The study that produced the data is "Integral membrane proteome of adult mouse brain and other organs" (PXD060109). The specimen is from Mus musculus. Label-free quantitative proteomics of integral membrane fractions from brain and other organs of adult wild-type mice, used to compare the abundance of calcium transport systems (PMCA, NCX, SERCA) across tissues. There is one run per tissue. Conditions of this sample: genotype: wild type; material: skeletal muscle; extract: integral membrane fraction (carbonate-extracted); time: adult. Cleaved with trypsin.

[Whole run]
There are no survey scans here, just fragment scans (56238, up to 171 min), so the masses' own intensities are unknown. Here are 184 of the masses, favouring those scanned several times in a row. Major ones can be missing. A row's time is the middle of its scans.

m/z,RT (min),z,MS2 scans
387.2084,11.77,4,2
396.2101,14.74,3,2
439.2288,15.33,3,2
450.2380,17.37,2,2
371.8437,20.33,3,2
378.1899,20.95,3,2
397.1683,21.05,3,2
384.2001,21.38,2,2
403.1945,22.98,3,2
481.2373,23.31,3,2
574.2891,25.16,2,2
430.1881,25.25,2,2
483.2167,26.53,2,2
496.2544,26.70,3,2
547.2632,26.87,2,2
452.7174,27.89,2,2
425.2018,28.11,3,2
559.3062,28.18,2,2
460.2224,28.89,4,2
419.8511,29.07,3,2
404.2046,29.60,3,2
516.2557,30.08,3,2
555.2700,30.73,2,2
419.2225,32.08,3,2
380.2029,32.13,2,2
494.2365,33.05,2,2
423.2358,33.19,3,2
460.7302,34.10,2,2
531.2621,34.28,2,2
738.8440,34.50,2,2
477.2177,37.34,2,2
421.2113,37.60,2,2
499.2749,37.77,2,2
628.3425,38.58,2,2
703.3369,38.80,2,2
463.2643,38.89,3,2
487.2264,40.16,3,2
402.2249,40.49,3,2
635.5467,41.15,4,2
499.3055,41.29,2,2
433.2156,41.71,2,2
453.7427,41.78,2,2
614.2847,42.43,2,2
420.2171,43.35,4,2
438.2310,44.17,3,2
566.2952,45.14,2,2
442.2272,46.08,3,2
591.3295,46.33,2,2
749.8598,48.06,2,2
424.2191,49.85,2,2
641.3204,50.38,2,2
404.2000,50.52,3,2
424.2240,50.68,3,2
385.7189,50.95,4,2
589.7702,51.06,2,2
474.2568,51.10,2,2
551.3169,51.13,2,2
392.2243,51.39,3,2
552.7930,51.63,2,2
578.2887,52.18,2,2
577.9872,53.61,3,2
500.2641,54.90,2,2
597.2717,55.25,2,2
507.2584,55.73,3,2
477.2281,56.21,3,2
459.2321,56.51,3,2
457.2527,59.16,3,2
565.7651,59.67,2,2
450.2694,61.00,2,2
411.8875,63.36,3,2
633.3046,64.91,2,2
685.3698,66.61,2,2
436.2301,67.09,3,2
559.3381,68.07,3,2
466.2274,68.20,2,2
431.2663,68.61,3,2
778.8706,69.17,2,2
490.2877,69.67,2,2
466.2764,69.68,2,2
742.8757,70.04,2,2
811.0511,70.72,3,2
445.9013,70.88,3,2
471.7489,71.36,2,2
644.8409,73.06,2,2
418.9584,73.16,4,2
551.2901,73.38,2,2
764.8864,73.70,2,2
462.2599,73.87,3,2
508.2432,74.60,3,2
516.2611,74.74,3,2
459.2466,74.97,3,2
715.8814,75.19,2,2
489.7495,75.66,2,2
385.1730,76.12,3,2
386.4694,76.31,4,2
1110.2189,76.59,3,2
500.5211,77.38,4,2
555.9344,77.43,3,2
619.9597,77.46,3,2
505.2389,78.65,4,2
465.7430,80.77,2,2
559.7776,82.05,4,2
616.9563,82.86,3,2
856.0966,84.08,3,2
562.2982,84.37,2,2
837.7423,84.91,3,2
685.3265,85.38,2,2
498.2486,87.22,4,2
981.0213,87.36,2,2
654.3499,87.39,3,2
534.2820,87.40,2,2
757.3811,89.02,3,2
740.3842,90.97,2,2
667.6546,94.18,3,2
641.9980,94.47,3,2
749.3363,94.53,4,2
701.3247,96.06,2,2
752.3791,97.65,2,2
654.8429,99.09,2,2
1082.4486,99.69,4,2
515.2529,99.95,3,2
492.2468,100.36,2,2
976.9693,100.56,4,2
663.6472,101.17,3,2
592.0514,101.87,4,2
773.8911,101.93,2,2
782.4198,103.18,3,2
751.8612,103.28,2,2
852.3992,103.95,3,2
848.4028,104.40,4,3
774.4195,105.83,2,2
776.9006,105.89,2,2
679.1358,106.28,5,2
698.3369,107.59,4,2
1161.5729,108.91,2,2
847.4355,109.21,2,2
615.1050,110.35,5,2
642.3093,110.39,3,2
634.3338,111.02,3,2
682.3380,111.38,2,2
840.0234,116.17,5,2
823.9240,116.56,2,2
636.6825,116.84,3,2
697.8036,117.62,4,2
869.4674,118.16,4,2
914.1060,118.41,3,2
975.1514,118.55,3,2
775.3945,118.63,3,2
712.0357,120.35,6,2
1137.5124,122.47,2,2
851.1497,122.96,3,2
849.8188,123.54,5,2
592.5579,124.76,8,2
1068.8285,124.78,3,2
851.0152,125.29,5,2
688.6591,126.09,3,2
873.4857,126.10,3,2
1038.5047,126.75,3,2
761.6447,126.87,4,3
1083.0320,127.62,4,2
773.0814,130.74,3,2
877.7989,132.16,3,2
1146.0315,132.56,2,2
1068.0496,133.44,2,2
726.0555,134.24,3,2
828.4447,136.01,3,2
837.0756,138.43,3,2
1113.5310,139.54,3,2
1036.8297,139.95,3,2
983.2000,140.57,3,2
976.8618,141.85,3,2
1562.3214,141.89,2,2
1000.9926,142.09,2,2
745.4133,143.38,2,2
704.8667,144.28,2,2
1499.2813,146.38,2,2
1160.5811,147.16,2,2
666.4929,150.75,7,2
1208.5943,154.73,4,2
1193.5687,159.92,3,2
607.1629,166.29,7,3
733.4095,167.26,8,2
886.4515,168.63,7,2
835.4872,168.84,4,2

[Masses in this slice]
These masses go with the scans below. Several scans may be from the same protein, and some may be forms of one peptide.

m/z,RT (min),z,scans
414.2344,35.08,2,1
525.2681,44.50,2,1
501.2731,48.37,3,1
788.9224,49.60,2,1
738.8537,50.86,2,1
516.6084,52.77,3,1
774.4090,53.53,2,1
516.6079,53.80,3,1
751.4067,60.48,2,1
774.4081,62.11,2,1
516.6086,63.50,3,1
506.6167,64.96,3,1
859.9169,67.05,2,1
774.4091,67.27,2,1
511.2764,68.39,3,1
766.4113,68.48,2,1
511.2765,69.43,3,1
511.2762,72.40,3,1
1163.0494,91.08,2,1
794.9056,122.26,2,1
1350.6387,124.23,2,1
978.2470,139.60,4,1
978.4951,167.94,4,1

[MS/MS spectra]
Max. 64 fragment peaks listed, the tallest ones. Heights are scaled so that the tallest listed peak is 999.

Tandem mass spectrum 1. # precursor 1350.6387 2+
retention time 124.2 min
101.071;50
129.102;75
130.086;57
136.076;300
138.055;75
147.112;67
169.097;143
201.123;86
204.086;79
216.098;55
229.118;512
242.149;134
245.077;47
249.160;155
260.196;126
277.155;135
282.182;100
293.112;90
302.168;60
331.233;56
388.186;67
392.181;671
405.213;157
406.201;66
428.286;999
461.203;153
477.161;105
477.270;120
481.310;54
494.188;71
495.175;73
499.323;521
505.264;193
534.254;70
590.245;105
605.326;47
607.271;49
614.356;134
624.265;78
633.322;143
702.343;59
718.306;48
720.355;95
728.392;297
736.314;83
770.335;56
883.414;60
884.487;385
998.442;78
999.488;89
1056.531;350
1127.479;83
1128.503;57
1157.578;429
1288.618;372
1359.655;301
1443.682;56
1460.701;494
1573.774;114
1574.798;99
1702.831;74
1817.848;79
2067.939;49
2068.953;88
Hits: {"VEYLQSYDEITAMTGDGVNDAPALK": "99%"}
Peak identities: 101.071 [Imm-Q] | 129.102 [y1-H2O] | 130.086 [y1-NH3] | 136.076 [Imm-Y] | 147.112 [y1] | 169.097 [int AP] | 201.123 [a2] | 216.098 [int QS] | 229.118 [b2] | 242.149 [int LQ] | 245.077 [int DE] | 249.160 [int YL-CO] | 260.196 [y2] | 277.155 [int YL] | 282.182 [int PAL] | 293.112 [int EY] | 331.233 [y3] | 392.181 [b3] | 405.213 [int YLQ] | 428.286 [y4] | 477.270 [a4] | 494.188 [int QSYD] | 495.175 [int SYDE] | 499.323 [y5] | 505.264 [b4] | 534.254 [int EYLQ] | 605.326 [a5] | 614.356 [y6] | 633.322 [b5] | 702.343 [b6-H2O] | 720.355 [b6] | 728.392 [y7] | 883.414 [b7] | 884.487 [y9] | 998.442 [b8] | 1056.531 [y11] | 1127.479 [b9] | 1157.578 [y12] | 1288.618 [y13] | 1359.655 [y14] | 1443.682 [y15-NH3] | 1460.701 [y15] | 1573.774 [y16] | 1702.831 [y17] | 1817.848 [y18] | 2067.939 [y20] | 2068.953 [y20+i]

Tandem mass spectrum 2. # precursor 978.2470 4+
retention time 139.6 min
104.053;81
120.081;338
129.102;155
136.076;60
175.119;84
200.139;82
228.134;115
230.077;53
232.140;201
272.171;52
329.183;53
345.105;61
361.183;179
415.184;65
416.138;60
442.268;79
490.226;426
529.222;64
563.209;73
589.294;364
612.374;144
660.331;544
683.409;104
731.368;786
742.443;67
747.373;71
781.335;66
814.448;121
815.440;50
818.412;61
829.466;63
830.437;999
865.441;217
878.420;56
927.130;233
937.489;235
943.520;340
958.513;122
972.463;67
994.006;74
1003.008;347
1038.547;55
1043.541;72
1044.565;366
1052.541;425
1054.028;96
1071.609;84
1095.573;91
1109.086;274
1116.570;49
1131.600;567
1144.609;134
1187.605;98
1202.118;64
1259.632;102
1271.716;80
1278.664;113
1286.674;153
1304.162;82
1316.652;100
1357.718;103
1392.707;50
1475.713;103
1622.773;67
Hits: {"KAEIGIAMGSGTAVAKTASEMVLADDNFSTIVAAVEEGR": "99%"}
Peak identities: 104.053 [Imm-M] | 120.081 [Imm-F] | 175.119 [y1] | 200.139 [b2] | 230.077 [int DN] | 232.140 [y2] | 329.183 [b3] | 345.105 [int DDN] | 361.183 [y3] | 415.184 [int LADD] | 416.138 [int ADDN] | 442.268 [b4] | 490.226 [y4] | 589.294 [y5] | 612.374 [b6] | 660.331 [y6] | 683.409 [b7] | 731.368 [y7] | 814.448 [b8] | 830.437 [y8] | 927.130 [b28³⁺] | 937.489 [b20²⁺] | 943.520 [y9] | 994.006 [b21-H2O²⁺] | 1003.008 [b21²⁺] | 1043.541 [b22-H2O²⁺] | 1044.565 [y10] | 1052.541 [b22²⁺] | 1109.086 [b23²⁺] | 1116.570 [b12] | 1131.600 [y11] | 1144.609 [b24²⁺] | 1187.605 [b13] | 1202.118 [b25²⁺] | 1259.632 [b26²⁺] | 1278.664 [y12] | 1286.674 [b14] | 1316.652 [b27²⁺] | 1357.718 [b15] | 1392.707 [y13] | 1475.713 [b30-NH3²⁺] | 1622.773 [y15]

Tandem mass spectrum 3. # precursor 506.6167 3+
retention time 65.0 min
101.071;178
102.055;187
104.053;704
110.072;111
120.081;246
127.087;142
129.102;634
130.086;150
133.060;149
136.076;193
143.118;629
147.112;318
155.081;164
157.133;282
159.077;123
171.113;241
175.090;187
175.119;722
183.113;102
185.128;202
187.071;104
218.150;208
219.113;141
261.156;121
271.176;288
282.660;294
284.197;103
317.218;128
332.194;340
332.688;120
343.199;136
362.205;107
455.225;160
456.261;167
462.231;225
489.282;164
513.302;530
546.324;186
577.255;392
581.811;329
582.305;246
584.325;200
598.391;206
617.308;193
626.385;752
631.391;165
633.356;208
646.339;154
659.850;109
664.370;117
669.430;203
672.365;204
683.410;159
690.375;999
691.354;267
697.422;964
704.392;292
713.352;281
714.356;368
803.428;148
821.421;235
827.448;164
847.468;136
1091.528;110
Hits: {"K(me)AEIGIAMGSGTAVAK": "75%", "KAE(me)IGIAMGSGTAVAK": "15%"}
The peaks do not settle the modification site.
Peak identities, taking the likeliest candidate: 102.055 [Imm-E] | 104.053 [Imm-M] | 129.102 [y1-H2O] | 130.086 [y1-NH3] | 147.112 [y1] | 218.150 [y2] | 284.197 [int IGI] | 317.218 [y3] | 343.199 [b3] | 513.302 [b5] | 546.324 [y6] | 598.391 [a6] | 626.385 [b6] | 633.356 [y7] | 669.430 [a7] | 672.365 [y8-H2O] | 690.375 [y8] | 697.422 [b7] | 821.421 [y9]

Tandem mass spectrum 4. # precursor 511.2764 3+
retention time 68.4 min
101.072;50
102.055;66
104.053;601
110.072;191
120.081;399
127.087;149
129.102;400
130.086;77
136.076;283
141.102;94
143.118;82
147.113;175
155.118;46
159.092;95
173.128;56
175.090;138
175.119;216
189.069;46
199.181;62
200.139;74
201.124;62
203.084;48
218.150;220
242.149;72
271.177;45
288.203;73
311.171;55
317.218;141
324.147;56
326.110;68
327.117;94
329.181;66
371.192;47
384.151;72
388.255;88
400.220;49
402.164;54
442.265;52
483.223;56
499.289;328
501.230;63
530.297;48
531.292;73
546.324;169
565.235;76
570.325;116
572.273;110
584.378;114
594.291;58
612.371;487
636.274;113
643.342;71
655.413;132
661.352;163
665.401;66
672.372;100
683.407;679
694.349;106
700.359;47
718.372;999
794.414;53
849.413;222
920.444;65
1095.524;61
Against scan 2, the neutral mass is about 2378.15 Da lighter. Shared peaks include that scan's b2, b3, b4, b6 and b7.
Hits: {"KAEIGIAMGS(fo)GTAVAK": "90%"}
Peak identities: 102.055 [Imm-E] | 104.053 [Imm-M] | 129.102 [y1-H2O] | 130.086 [y1-NH3] | 147.113 [y1] | 175.090 [int AM-CO] | 189.069 [int MG] | 200.139 [b2] | 201.124 [y2-NH3] | 203.084 [int AM] | 218.150 [y2] | 242.149 [int GIA] | 311.171 [b3-H2O] | 317.218 [y3] | 329.181 [b3] | 371.192 [int AEIG] | 388.255 [y4] | 442.265 [b4] | 499.289 [b5] | 546.324 [y6] | 584.378 [a6] | 612.371 [b6] | 643.342 [y7-H2O] | 655.413 [a7] | 661.352 [y7] | 665.401 [b7-H2O] | 683.407 [b7] | 700.359 [y8-H2O] | 718.372 [y8] | 849.413 [y9] | 920.444 [y10]

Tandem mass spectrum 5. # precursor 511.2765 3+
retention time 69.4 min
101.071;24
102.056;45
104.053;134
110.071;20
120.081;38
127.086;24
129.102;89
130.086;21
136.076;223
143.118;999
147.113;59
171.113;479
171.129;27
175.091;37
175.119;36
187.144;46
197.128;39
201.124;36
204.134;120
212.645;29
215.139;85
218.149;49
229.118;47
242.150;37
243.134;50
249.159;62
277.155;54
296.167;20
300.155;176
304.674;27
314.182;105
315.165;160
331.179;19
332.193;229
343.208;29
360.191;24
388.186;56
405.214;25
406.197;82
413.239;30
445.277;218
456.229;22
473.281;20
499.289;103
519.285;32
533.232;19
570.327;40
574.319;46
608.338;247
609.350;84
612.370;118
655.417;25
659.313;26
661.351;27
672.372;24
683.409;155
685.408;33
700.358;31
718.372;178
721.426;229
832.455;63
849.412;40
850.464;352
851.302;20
The same precursor as scan 4. A modification may sit on another residue here, which would move the fragments between the two sites. Recurring here: that scan's b5, b6, b7, y1, y2, y7, y8 and y9.
Hits: {"KAEIGIAMGSGT(fo)AVAK": "80%"}
Peak identities: 102.056 [Imm-E] | 104.053 [Imm-M] | 129.102 [y1-H2O] | 130.086 [y1-NH3] | 147.113 [y1] | 201.124 [y2-NH3] | 218.149 [y2] | 331.179 [y7²⁺] | 499.289 [b5] | 574.319 [y6] | 612.370 [b6] | 655.417 [a7] | 661.351 [y7] | 683.409 [b7] | 700.358 [y8-H2O] | 718.372 [y8] | 849.412 [y9]

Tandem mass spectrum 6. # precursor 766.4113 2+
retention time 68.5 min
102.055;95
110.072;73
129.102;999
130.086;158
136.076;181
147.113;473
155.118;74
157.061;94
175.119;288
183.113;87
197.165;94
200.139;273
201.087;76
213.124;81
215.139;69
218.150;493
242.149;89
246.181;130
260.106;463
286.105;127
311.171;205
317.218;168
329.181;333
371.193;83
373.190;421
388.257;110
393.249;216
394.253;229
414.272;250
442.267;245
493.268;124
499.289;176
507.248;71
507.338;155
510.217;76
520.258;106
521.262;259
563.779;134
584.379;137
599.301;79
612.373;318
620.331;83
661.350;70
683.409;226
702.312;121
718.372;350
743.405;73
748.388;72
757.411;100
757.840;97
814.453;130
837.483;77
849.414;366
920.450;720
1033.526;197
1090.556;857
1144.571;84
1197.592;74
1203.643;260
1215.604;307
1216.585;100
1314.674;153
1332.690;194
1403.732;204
Same neutral mass as scan 4, at another charge and at about the same time. Recurring here: scan 4's y1, y2, y3, y4, y7, y8, y9 and y10.
Hits: {"KAEIGIAMGS(fo)GTAVAK": "55%", "KAEIGIAMGSGT(fo)AVAK": "30%"}
The peaks do not settle the modification site.
Peak identities, taking the likeliest candidate: 102.055 [Imm-E] | 129.102 [y1-H2O] | 130.086 [y1-NH3] | 147.113 [y1] | 183.113 [b2-NH3] | 200.139 [b2] | 201.087 [int AE] | 218.150 [y2] | 242.149 [int GIA] | 260.106 [int AMG] | 311.171 [b3-H2O] | 317.218 [y3] | 329.181 [b3] | 371.193 [int AEIG] | 373.190 [int GIAM] | 388.257 [y4] | 414.272 [a4] | 442.267 [b4] | 499.289 [b5] | 563.779 [b12-H2O²⁺] | 584.379 [a6] | 599.301 [b13-H2O²⁺] | 612.373 [b6] | 661.350 [y7] | 683.409 [b7] | 718.372 [y8] | 757.411 [precursor-H2O²⁺] | 814.453 [b8] | 849.414 [y9] | 920.450 [y10] | 1033.526 [y11] | 1090.556 [y12] | 1144.571 [b12] | 1197.592 [b13-H2O] | 1203.643 [y13] | 1215.604 [b13] | 1314.674 [b14] | 1332.690 [y14] | 1403.732 [y15]

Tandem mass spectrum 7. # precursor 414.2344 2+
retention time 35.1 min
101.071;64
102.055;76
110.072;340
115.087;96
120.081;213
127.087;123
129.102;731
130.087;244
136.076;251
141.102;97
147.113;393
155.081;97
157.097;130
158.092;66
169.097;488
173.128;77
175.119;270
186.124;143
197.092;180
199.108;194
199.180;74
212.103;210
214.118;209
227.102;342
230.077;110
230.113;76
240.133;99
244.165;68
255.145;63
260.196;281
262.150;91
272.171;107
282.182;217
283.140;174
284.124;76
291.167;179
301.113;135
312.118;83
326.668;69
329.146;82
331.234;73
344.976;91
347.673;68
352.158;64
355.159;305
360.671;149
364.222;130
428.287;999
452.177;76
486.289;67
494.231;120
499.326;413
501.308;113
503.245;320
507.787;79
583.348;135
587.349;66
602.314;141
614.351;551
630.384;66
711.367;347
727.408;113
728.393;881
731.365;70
Compared with scan 1, the neutral mass is about 1872.81 Da lighter. Recurring here: scan 1's y1, y2, y3, y4, y5, y6 and y7.
Hits: {"VNDAPALK": "99%"}
Peak identities: 129.102 [y1-H2O] | 130.087 [y1-NH3] | 147.113 [y1] | 186.124 [a2] | 197.092 [b2-NH3] | 214.118 [b2] | 240.133 [int APA] | 260.196 [y2] | 282.182 [int PAL] | 284.124 [int DAP] | 301.113 [int NDA] | 312.118 [b3-NH3] | 329.146 [b3] | 331.234 [y3] | 355.159 [int DAPA] | 428.287 [y4] | 499.326 [y5] | 614.351 [y6] | 711.367 [y7-NH3] | 728.393 [y7]

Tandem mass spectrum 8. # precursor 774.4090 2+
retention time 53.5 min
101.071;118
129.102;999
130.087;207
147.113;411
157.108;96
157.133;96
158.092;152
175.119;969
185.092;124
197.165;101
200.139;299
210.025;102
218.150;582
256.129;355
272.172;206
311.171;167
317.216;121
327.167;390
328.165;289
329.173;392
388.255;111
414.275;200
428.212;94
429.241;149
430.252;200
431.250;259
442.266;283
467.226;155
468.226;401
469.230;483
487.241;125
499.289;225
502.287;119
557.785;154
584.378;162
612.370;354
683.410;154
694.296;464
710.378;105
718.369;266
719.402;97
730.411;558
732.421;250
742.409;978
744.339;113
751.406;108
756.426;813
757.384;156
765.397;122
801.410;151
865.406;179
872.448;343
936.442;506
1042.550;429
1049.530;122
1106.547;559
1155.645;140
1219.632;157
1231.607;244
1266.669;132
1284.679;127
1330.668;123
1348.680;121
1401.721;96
Relative to scan 4, this peptide measures about 16.00 Da heavier. The peaks in common include that scan's b5, b6, b7, y1, y2, y3, y4 and y8. Moved by the same mass: scan 4's y9 to 865.406, y10 to 936.442.
Hits: {"KAEIGIAM(ox)GS(fo)GTAVAK": "55%", "KAEIGIAM(ox)GSGT(fo)AVAK": "30%"}
The peaks do not settle the modification site.
Peak identities, taking the likeliest candidate: 129.102 [y1-H2O] | 130.087 [y1-NH3] | 147.113 [y1] | 200.139 [b2] | 218.150 [y2] | 311.171 [b3-H2O] | 317.216 [y3] | 388.255 [y4] | 442.266 [b4] | 499.289 [b5] | 584.378 [a6] | 612.370 [b6] | 683.410 [b7] | 718.369 [y8] | 742.409 [precursor-CH4SO²⁺] | 765.397 [precursor-H2O²⁺] | 801.410 [y9-CH4SO] | 865.406 [y9] | 872.448 [y10-CH4SO] | 936.442 [y10] | 1042.550 [y12-CH4SO] | 1049.530 [y11] | 1106.547 [y12] | 1219.632 [y13] | 1231.607 [b13] | 1266.669 [b14-CH4SO] | 1284.679 [y14-CH4SO] | 1330.668 [b14] | 1348.680 [y14] | 1401.721 [b15]

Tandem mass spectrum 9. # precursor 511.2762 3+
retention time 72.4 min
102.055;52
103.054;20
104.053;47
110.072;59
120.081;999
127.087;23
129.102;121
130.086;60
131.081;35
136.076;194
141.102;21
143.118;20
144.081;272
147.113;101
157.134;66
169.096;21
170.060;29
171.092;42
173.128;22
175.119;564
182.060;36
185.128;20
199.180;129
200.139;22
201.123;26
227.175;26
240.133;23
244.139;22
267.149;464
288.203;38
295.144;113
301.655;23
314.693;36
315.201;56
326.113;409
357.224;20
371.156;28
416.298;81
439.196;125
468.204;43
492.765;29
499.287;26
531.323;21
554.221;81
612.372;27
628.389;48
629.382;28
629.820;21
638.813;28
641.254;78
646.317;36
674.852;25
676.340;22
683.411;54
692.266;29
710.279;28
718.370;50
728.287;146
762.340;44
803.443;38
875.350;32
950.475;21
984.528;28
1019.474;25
Hits: {"KAEIGIAMGS(fo)GTAVAK": "20%", "KAEIGIAMGSGT(fo)AVAK": "15%"}
The peaks do not settle the modification site.
Peak identities, taking the likeliest candidate: 102.055 [Imm-E] | 104.053 [Imm-M] | 129.102 [y1-H2O] | 130.086 [y1-NH3] | 147.113 [y1] | 200.139 [b2] | 201.123 [y2-NH3] | 499.287 [b5] | 612.372 [b6] | 683.411 [b7] | 718.370 [y8]

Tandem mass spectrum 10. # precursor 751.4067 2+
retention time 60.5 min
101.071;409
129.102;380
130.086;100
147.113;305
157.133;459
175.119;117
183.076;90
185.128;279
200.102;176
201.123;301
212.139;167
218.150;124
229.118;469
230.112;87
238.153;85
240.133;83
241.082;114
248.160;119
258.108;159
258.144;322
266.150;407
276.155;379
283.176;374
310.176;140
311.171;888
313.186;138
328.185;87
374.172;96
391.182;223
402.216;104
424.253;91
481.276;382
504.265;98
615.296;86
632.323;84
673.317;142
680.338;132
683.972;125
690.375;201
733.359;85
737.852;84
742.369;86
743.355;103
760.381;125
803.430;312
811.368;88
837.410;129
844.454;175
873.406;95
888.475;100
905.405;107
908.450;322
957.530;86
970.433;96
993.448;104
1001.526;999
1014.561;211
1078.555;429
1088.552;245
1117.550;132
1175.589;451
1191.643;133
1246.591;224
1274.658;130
Hits: {"KAE(-h2o)IGIAM(ox)GSGTAVAK": "60%"}
Peak identities: 129.102 [y1-H2O] | 130.086 [y1-NH3] | 147.113 [y1] | 201.123 [y2-NH3] | 218.150 [y2] | 230.112 [int GTA] | 283.176 [a3] | 311.171 [b3] | 424.253 [b4] | 481.276 [b5] | 690.375 [y8] | 837.410 [y9] | 844.454 [y10-CH4SO] | 908.450 [y10] | 957.530 [y11-CH4SO] | 1014.561 [y12-CH4SO] | 1078.555 [y12] | 1191.643 [y13]

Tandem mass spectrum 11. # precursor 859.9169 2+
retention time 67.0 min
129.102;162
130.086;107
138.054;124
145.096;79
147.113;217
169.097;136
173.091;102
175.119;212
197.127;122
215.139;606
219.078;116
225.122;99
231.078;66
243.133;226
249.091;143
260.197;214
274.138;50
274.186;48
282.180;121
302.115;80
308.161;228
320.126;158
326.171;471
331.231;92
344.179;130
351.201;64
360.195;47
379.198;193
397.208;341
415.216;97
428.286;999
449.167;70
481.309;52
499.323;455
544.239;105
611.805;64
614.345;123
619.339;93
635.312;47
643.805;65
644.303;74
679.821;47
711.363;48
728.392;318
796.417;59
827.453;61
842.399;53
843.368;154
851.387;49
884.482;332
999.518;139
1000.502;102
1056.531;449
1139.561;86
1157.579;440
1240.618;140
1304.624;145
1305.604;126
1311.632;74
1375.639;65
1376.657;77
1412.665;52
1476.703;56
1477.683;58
Against scan 7, this peptide measures about 891.37 Da heavier. Shared peaks include that scan's y1, y2, y3, y4, y5, y6 and y7.
Hits: {"EITAM(ox)TGDGVNDAPALK": "99%"}
Peak identities: 129.102 [y1-H2O] | 130.086 [y1-NH3] | 145.096 [int TA-CO] | 147.113 [y1] | 169.097 [int AP] | 173.091 [int TA] | 215.139 [a2] | 219.078 [int AM(ox)] | 225.122 [b2-H2O] | 231.078 [int M(ox)T-H2O] | 243.133 [b2] | 249.091 [int M(ox)T] | 260.197 [y2] | 282.180 [int PAL] | 302.115 [int TAM(ox)-H2O] | 320.126 [int TAM(ox)] | 326.171 [b3-H2O] | 331.231 [y3] | 344.179 [b3] | 397.208 [b4-H2O] | 415.216 [b4] | 428.286 [y4] | 499.323 [y5] | 544.239 [b5-H2O] | 614.345 [y6] | 643.805 [y13-H2O²⁺] | 644.303 [y13-NH3²⁺] | 679.821 [y14-NH3²⁺] | 711.363 [y7-NH3] | 728.392 [y7] | 827.453 [y8] | 851.387 [precursor-NH3²⁺] | 884.482 [y9] | 999.518 [y10] | 1056.531 [y11] | 1139.561 [y12-H2O] | 1157.579 [y12] | 1240.618 [y13-CH4SO] | 1304.624 [y13] | 1375.639 [y14] | 1476.703 [y15]

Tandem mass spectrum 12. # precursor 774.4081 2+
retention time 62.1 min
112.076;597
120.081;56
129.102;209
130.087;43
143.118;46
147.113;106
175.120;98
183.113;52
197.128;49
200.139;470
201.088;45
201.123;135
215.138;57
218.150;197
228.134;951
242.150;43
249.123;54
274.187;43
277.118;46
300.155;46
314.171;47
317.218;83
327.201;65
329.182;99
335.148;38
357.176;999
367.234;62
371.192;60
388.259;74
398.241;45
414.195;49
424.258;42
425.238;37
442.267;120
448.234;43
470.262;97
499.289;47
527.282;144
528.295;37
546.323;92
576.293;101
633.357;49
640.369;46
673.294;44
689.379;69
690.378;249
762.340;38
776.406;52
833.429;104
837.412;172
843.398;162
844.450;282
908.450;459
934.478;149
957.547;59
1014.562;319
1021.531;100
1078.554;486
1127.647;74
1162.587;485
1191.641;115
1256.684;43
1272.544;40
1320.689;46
Against scan 4, this peptide measures about 15.99 Da heavier. Shared peaks include that scan's y1, y2, y3, y4 and y6.
Hits: {"K(fo)AEIGIAM(ox)GSGTAVAK": "90%"}
Peak identities: 129.102 [a1] | 130.087 [y1-NH3] | 147.113 [y1] | 200.139 [a2] | 201.088 [int AE] | 201.123 [y2-NH3] | 218.150 [y2] | 228.134 [b2] | 242.150 [int GIA] | 300.155 [int EIG] | 314.171 [int AEI] | 317.218 [y3] | 329.182 [a3] | 357.176 [b3] | 371.192 [int AEIG] | 388.259 [y4] | 442.267 [a4] | 470.262 [b4] | 499.289 [a5] | 527.282 [b5] | 546.323 [y6] | 633.357 [y7] | 640.369 [b6] | 690.378 [y8] | 837.412 [y9] | 844.450 [y10-CH4SO] | 908.450 [y10] | 1014.562 [y12-CH4SO] | 1021.531 [y11] | 1078.554 [y12] | 1127.647 [y13-CH4SO] | 1191.641 [y13] | 1256.684 [y14-CH4SO] | 1320.689 [y14]

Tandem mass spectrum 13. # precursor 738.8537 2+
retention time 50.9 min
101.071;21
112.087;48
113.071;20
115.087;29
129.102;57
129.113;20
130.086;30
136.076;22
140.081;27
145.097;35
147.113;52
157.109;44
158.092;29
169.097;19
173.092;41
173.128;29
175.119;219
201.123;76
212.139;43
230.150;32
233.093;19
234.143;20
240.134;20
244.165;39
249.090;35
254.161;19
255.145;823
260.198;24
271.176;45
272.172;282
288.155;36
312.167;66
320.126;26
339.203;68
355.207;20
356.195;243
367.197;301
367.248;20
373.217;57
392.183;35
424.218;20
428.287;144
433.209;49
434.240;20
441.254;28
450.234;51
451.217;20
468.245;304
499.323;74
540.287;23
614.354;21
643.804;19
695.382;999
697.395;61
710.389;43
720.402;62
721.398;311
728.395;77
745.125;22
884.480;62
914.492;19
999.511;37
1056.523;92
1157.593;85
Compared with scan 11, the neutral mass is about 242.13 Da lighter. Recurring here: scan 11's y4, y5, y6, y7, y9, y10, y11 and y12. Shifted by that mass: scan 11's b4 to 173.092 (b2 here).
Hits: {"TAM(ox)TGDGVNDAPALK": "99%"}
Peak identities: 129.102 [y1-H2O] | 130.086 [y1-NH3] | 145.097 [a2] | 147.113 [y1] | 173.092 [b2] | 260.198 [y2] | 320.126 [b3] | 428.287 [y4] | 434.240 [y9-NH3²⁺] | 499.323 [y5] | 614.354 [y6] | 643.804 [y13-H2O²⁺] | 710.389 [y7-H2O] | 728.395 [y7] | 884.480 [y9] | 999.511 [y10] | 1056.523 [y11] | 1157.593 [y12]

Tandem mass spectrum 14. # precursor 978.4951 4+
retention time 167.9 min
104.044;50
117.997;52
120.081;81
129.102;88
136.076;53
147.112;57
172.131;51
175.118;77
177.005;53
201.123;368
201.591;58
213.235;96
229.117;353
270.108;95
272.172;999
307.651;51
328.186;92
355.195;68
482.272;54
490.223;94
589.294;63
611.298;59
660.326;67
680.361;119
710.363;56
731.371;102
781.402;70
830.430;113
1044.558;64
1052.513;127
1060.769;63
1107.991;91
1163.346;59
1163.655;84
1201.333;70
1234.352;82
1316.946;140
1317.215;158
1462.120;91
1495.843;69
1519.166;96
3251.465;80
Hits: {"KAEIGIAMGSGTAVAKTASEMVLADDNFSTIVAAVEEGR at M+1": "60%"}
Peak identities: 120.081 [Imm-F] | 175.118 [y1] | 490.223 [y4] | 589.294 [y5] | 660.326 [y6] | 731.371 [y7] | 830.430 [y8] | 1044.558 [y10]

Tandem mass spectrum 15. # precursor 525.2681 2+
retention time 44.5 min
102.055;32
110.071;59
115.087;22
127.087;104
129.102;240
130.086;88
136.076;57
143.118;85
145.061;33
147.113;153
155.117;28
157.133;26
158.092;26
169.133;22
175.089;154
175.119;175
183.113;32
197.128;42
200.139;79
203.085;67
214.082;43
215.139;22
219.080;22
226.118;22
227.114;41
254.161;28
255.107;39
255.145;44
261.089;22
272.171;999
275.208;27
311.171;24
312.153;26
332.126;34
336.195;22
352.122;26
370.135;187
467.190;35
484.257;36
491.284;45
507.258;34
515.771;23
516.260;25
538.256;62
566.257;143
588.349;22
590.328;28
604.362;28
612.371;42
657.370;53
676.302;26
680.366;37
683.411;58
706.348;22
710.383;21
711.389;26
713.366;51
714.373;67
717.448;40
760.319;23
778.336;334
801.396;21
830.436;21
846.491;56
Hits: none found

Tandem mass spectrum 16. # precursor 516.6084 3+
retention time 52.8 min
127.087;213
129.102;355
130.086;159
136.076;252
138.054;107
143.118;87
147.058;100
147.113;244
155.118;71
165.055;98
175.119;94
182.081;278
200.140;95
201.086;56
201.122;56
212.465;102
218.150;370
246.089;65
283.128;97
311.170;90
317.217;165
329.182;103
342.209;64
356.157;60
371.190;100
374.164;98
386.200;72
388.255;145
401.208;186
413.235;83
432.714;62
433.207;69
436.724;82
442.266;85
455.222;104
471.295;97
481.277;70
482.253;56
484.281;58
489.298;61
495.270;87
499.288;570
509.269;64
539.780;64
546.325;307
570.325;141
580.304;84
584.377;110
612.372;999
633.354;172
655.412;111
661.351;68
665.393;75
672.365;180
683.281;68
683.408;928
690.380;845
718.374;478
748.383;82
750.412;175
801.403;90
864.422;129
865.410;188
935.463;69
The same neutral mass as scan 12, at another charge, but 9 min earlier. A modification may sit on another residue here, which would move the fragments between the two sites. The peaks in common include scan 12's y1, y2, y3, y4 and y6.
Hits: {"KAEIGIAM(ox)GS(fo)GTAVAK": "85%"}
Peak identities: 129.102 [y1-H2O] | 130.086 [y1-NH3] | 147.113 [y1] | 200.140 [b2] | 201.086 [int AE] | 201.122 [y2-NH3] | 218.150 [y2] | 311.170 [b3-H2O] | 317.217 [y3] | 329.182 [b3] | 342.209 [b7²⁺] | 371.190 [int AEIG] | 388.255 [y4] | 401.208 [y9-CH4SO²⁺] | 433.207 [y9²⁺] | 442.266 [b4] | 471.295 [y5-H2O] | 481.277 [b5-H2O] | 489.298 [y5] | 499.288 [b5] | 546.325 [y6] | 584.377 [a6] | 612.372 [b6] | 655.412 [a7] | 661.351 [y7] | 665.393 [b7-H2O] | 683.408 [b7] | 718.374 [y8] | 865.410 [y9]

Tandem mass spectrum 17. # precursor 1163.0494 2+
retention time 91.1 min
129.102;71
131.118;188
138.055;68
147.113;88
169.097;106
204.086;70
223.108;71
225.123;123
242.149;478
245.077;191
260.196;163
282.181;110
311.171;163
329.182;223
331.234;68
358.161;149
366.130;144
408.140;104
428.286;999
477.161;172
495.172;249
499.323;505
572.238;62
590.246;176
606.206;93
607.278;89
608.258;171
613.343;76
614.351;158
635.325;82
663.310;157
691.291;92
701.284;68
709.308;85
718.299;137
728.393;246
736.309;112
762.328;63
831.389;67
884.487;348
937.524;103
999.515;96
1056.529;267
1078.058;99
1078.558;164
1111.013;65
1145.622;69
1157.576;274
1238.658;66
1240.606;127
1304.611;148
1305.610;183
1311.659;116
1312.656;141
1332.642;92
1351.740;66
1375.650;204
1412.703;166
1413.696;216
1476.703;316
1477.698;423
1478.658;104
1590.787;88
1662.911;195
Relative to scan 11, the neutral mass is about 606.26 Da heavier. The peaks in common include that scan's y7, y9, y10, y11, y12, y13, y14 and y15.
Hits: {"LQSYDEITAM(ox)TGDGVNDAPALK": "99%"}
Peak identities: 129.102 [y1-H2O] | 147.113 [y1] | 169.097 [int AP] | 225.123 [b2-NH3] | 242.149 [b2] | 245.077 [int DE] | 260.196 [y2] | 282.181 [int PAL] | 311.171 [b3-H2O] | 329.182 [b3] | 331.234 [y3] | 358.161 [int DEI] | 366.130 [int SYD] | 408.140 [int YDE] | 428.286 [y4] | 495.172 [int SYDE] | 499.323 [y5] | 590.246 [b5-NH3] | 607.278 [b5] | 614.351 [y6] | 718.299 [b6-H2O] | 728.393 [y7] | 736.309 [b6] | 831.389 [b7-H2O] | 884.487 [y9] | 999.515 [y10] | 1056.529 [y11] | 1157.576 [y12] | 1304.611 [y13] | 1305.610 [y13+i] | 1311.659 [y14-CH4SO] | 1312.656 [y14-CH4SO+i] | 1375.650 [y14] | 1412.703 [y15-CH4SO] | 1413.696 [y15-CH4SO+i] | 1476.703 [y15] | 1477.698 [y15+i]

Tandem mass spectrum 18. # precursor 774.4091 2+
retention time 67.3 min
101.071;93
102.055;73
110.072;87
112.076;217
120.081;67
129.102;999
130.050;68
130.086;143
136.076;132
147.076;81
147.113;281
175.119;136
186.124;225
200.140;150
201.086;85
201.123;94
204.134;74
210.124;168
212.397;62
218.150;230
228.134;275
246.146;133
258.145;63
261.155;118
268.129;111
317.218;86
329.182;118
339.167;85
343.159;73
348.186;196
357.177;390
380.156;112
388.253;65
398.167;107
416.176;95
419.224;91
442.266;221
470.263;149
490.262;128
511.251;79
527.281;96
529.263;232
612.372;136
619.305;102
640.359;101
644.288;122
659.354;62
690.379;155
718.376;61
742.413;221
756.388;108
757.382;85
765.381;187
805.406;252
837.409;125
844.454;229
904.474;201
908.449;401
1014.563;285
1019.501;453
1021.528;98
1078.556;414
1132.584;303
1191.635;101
Hits: {"(fo)-KAEIGIAM(ox)GSGTAVAK": "45%", "K(fo)AEIGIAM(ox)GSGTAVAK": "45%"}
The peaks do not settle the modification site.
Peak identities, taking the likeliest candidate: 102.055 [Imm-E] | 129.102 [a1] | 130.086 [y1-NH3] | 147.113 [y1] | 200.140 [a2] | 201.086 [int AE] | 201.123 [y2-NH3] | 210.124 [b2-H2O] | 218.150 [y2] | 228.134 [b2] | 317.218 [y3] | 329.182 [a3] | 339.167 [b3-H2O] | 357.177 [b3] | 388.253 [y4] | 442.266 [a4] | 470.263 [b4] | 527.281 [b5] | 612.372 [a6] | 640.359 [b6] | 690.379 [y8] | 742.413 [precursor-CH4SO²⁺] | 837.409 [y9] | 844.454 [y10-CH4SO] | 908.449 [y10] | 1014.563 [y12-CH4SO] | 1021.528 [y11] | 1078.556 [y12] | 1191.635 [y13]

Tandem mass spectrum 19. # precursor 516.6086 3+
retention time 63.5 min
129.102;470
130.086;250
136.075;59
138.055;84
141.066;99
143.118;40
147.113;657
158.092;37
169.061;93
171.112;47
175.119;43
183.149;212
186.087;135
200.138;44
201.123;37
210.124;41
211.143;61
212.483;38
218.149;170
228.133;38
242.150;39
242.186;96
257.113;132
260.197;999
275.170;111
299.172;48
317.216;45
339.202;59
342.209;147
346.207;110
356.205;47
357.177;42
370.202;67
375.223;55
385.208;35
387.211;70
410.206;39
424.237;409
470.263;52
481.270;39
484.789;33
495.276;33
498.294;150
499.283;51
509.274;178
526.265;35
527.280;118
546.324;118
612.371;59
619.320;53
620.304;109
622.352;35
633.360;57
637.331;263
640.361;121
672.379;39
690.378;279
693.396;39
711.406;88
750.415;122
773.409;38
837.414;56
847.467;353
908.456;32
The same precursor as scan 16, but 11 min later. A modification may sit on another residue here, which would move the fragments between the two sites. Recurring here: scan 16's y1, y2, y3 and y6.
Hits: {"(fo)-KAEIGIAM(ox)GSGTAVAK": "75%"}
Peak identities: 129.102 [a1] | 130.086 [y1-NH3] | 147.113 [y1] | 200.138 [a2] | 201.123 [y2-NH3] | 210.124 [b2-H2O] | 218.149 [y2] | 228.133 [b2] | 242.150 [int GIA] | 317.216 [y3] | 356.205 [b7²⁺] | 357.177 [b3] | 410.206 [y9-H2O²⁺] | 470.263 [b4] | 495.276 [precursor-CH4SO³⁺] | 509.274 [b5-H2O] | 527.280 [b5] | 546.324 [y6] | 612.371 [a6] | 622.352 [b6-H2O] | 633.360 [y7] | 640.361 [b6] | 672.379 [y8-H2O] | 690.378 [y8] | 693.396 [b7-H2O] | 711.406 [b7] | 773.409 [y9-CH4SO] | 837.414 [y9] | 908.456 [y10]

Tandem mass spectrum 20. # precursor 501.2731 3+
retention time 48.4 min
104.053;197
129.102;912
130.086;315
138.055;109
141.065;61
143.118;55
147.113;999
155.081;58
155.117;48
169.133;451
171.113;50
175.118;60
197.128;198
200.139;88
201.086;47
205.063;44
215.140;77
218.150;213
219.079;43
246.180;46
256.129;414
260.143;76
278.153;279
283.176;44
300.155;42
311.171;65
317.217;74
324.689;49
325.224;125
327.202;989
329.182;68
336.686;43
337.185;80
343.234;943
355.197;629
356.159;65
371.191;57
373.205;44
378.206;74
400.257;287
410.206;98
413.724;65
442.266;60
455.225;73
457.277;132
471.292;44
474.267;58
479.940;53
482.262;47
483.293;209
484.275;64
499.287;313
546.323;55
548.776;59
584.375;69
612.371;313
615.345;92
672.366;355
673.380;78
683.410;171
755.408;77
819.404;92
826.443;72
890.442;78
Against scan 12, this peptide measures about 46.00 Da lighter. Shared peaks include that scan's y1, y2, y3 and y6.
Hits: {"KAEIGIAM(ox)GS(-h2o)GTAVAK": "70%", "KAEIGIAM(ox)GSGT(-h2o)AVAK": "20%"}
The peaks do not settle the modification site.
Peak identities, taking the likeliest candidate: 104.053 [Imm-M] | 129.102 [y1-H2O] | 130.086 [y1-NH3] | 147.113 [y1] | 200.139 [b2] | 218.150 [y2] | 300.155 [int EIG] | 311.171 [b3-H2O] | 317.217 [y3] | 329.182 [b3] | 336.686 [y8²⁺] | 371.191 [int AEIG] | 378.206 [y9-CH4SO²⁺] | 410.206 [y9²⁺] | 442.266 [b4] | 471.292 [y5-H2O] | 479.940 [precursor-CH4SO³⁺] | 482.262 [b5-NH3] | 499.287 [b5] | 546.323 [y6] | 548.776 [b12-H2O²⁺] | 584.375 [a6] | 612.371 [b6] | 615.345 [y7] | 672.366 [y8] | 683.410 [b7] | 755.408 [y9-CH4SO] | 819.404 [y9] | 826.443 [y10-CH4SO] | 890.442 [y10]

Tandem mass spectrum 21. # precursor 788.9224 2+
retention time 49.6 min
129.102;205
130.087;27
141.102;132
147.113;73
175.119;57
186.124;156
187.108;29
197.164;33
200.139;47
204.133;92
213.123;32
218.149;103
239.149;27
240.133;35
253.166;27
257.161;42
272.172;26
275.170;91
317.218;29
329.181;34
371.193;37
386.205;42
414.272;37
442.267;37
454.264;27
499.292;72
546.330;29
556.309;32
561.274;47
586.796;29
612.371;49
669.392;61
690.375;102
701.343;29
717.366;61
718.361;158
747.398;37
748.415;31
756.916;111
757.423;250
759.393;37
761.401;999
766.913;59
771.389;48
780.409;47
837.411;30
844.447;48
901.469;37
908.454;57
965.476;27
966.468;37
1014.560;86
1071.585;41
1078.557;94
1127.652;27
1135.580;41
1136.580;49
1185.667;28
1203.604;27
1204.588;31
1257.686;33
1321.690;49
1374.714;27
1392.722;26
Hits: {"K(cam)AEIGIAM(ox)GSGTAVAK": "45%", "(cam)-KAEIGIAM(ox)GSGTAVAK": "25%"}
The peaks do not settle the modification site.
Peak identities, taking the likeliest candidate: 129.102 [y1-H2O] | 130.087 [y1-NH3] | 147.113 [y1] | 200.139 [y2-H2O] | 218.149 [y2] | 239.149 [b2-H2O] | 240.133 [b2-NH3] | 257.161 [b2] | 317.218 [y3] | 329.181 [int GTAV] | 371.193 [int AEIG] | 386.205 [b3] | 499.292 [b4] | 546.330 [y6] | 556.309 [b5] | 669.392 [b6] | 690.375 [y8] | 780.409 [precursor-NH3²⁺] | 837.411 [y9] | 844.447 [y10-CH4SO] | 908.454 [y10] | 1014.560 [y12-CH4SO] | 1078.557 [y12] | 1374.714 [y15-NH3]

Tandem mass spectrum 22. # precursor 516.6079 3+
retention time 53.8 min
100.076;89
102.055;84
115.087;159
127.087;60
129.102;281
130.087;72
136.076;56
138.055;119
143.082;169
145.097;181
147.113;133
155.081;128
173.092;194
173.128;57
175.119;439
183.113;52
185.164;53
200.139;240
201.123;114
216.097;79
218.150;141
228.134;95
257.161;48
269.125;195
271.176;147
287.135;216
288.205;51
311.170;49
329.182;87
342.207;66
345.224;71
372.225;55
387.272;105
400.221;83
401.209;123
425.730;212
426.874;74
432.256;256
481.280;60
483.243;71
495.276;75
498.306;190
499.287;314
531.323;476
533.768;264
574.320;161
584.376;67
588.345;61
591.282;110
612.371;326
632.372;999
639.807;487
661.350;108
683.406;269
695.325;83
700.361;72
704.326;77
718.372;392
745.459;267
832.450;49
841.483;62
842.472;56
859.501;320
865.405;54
Same precursor as scan 16. A modification may sit on another residue here, which would move the fragments between the two sites. Shared peaks include that scan's b6, b7, b7²⁺, y1, y2, y7, y8 and y9.
Hits: {"KAEIGIAM(ox)GSGT(fo)AVAK": "80%"}
Peak identities: 102.055 [Imm-E] | 129.102 [y1-H2O] | 130.087 [y1-NH3] | 147.113 [y1] | 183.113 [b2-NH3] | 200.139 [b2] | 201.123 [y2-NH3] | 218.150 [y2] | 311.170 [b3-H2O] | 329.182 [b3] | 342.207 [b7²⁺] | 481.280 [b5-H2O] | 495.276 [precursor-CH4SO³⁺] | 499.287 [b5] | 574.320 [y6] | 584.376 [a6] | 612.371 [b6] | 661.350 [y7] | 683.406 [b7] | 700.361 [y8-H2O] | 718.372 [y8] | 865.405 [y9]

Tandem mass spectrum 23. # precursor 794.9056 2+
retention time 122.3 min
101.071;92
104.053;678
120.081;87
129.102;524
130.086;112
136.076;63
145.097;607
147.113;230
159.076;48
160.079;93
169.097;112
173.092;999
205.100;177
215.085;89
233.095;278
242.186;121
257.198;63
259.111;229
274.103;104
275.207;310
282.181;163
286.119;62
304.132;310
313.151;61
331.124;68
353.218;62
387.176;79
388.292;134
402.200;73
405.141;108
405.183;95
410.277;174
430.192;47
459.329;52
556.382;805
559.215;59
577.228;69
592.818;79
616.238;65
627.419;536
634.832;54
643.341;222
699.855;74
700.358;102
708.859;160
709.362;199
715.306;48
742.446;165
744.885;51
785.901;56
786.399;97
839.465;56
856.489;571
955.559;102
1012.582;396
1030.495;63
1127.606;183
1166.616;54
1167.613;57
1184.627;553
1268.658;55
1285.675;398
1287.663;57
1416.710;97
Hits: {"TAMTGDGVNDAPALKK": "99%"}
Peak identities: 104.053 [Imm-M] | 129.102 [y1-H2O] | 130.086 [y1-NH3] | 145.097 [a2] | 147.113 [y1] | 159.076 [int TG] | 169.097 [int AP] | 173.092 [b2] | 205.100 [int MT-CO] | 215.085 [int MT-H2O] | 233.095 [int MT] | 242.186 [int LK] | 257.198 [y2-H2O] | 274.103 [int TGD] | 275.207 [y2] | 282.181 [int PAL] | 286.119 [b3-H2O] | 304.132 [b3] | 331.124 [int TGDG] | 353.218 [int APAL] | 388.292 [y3] | 405.141 [int MTGD] | 405.183 [b4] | 410.277 [int PALK] | 459.329 [y4] | 556.382 [y5] | 559.215 [b6-H2O] | 577.228 [b6] | 592.818 [y12²⁺] | 616.238 [b7-H2O] | 627.419 [y6] | 634.832 [y13-NH3²⁺] | 643.341 [y13²⁺] | 699.855 [y14-H2O²⁺] | 700.358 [y14-H2O²⁺+i] | 708.859 [y14²⁺] | 709.362 [y14²⁺+i] | 715.306 [b8-H2O] | 742.446 [y7] | 785.901 [precursor-H2O²⁺] | 786.399 [precursor-H2O²⁺+i] | 839.465 [y8-NH3] | 856.489 [y8] | 955.559 [y9] | 1012.582 [y10] | 1127.606 [y11] | 1166.616 [y12-H2O] | 1167.613 [y12-H2O+i] | 1184.627 [y12] | 1268.658 [y13-NH3] | 1285.675 [y13] | 1416.710 [y14]

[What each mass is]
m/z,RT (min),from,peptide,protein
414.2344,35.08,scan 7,VNDAPALK,Atp2a1 (or a close relative)
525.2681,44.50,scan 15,unassigned,-
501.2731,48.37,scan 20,KAEIGIAM(ox)GS(-h2o)GTAVAK (site uncertain),Atp2a1 (or a close relative)
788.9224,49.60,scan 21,K(cam)AEIGIAM(ox)GSGTAVAK (only a guess),"Atp2a1 (or a close relative), if the peptide is right"
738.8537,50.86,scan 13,TAM(ox)TGDGVNDAPALK,Atp2a1 (or a close relative)
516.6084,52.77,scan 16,KAEIGIAM(ox)GS(fo)GTAVAK,Atp2a1 (or a close relative)
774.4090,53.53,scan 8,KAEIGIAM(ox)GS(fo)GTAVAK (site uncertain),Atp2a1 (or a close relative)
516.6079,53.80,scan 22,KAEIGIAM(ox)GSGT(fo)AVAK (uncertain),"Atp2a1 (or a close relative), if the peptide is right"
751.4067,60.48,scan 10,KAE(-h2o)IGIAM(ox)GSGTAVAK (uncertain),"Atp2a1 (or a close relative), if the peptide is right"
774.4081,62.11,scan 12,K(fo)AEIGIAM(ox)GSGTAVAK,Atp2a1 (or a close relative)
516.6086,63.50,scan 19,(fo)-KAEIGIAM(ox)GSGTAVAK (uncertain),"Atp2a1 (or a close relative), if the peptide is right"
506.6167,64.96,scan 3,K(me)AEIGIAMGSGTAVAK (site uncertain),Atp2a1 (or a close relative)
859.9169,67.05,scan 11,EITAM(ox)TGDGVNDAPALK,Atp2a1 (or a close relative)
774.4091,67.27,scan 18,(fo)-KAEIGIAM(ox)GSGTAVAK (site uncertain),Atp2a1 (or a close relative)
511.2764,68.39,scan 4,KAEIGIAMGS(fo)GTAVAK,Atp2a1 (or a close relative)
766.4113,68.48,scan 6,KAEIGIAMGS(fo)GTAVAK (site uncertain),Atp2a1 (or a close relative)
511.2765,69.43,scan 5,KAEIGIAMGSGT(fo)AVAK (uncertain),"Atp2a1 (or a close relative), if the peptide is right"
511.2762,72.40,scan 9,KAEIGIAMGS(fo)GTAVAK (only a guess),"Atp2a1 (or a close relative), if the peptide is right"
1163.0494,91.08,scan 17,LQSYDEITAM(ox)TGDGVNDAPALK,Atp2a1
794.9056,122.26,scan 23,TAMTGDGVNDAPALKK,Atp2a1 (or a close relative)
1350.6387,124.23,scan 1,VEYLQSYDEITAMTGDGVNDAPALK,Atp2a1
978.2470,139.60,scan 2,KAEIGIAMGSGTAVAKTASEMVLADDNFSTIVAAVEEGR,Atp2a1
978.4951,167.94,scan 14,KAEIGIAMGSGTAVAKTASEMVLADDNFSTIVAAVEEGR at M+1 (uncertain),"Atp2a1, if the peptide is right"

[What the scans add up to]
- Scans 1, 2, 3, 4, 6, 7, 8, 11, 12, 13, 16, 17, 18, 20 and 23: 8 peptides of Sarcoplasmic/endoplasmic reticulum calcium ATPase 1 (Atp2a1, Q8R429). These scans cover residues 688-751 of its 994 residues. 5 of the peptides could also come from a close relative. Scans 5, 9, 10, 14, 19, 21 and 22 may belong here too.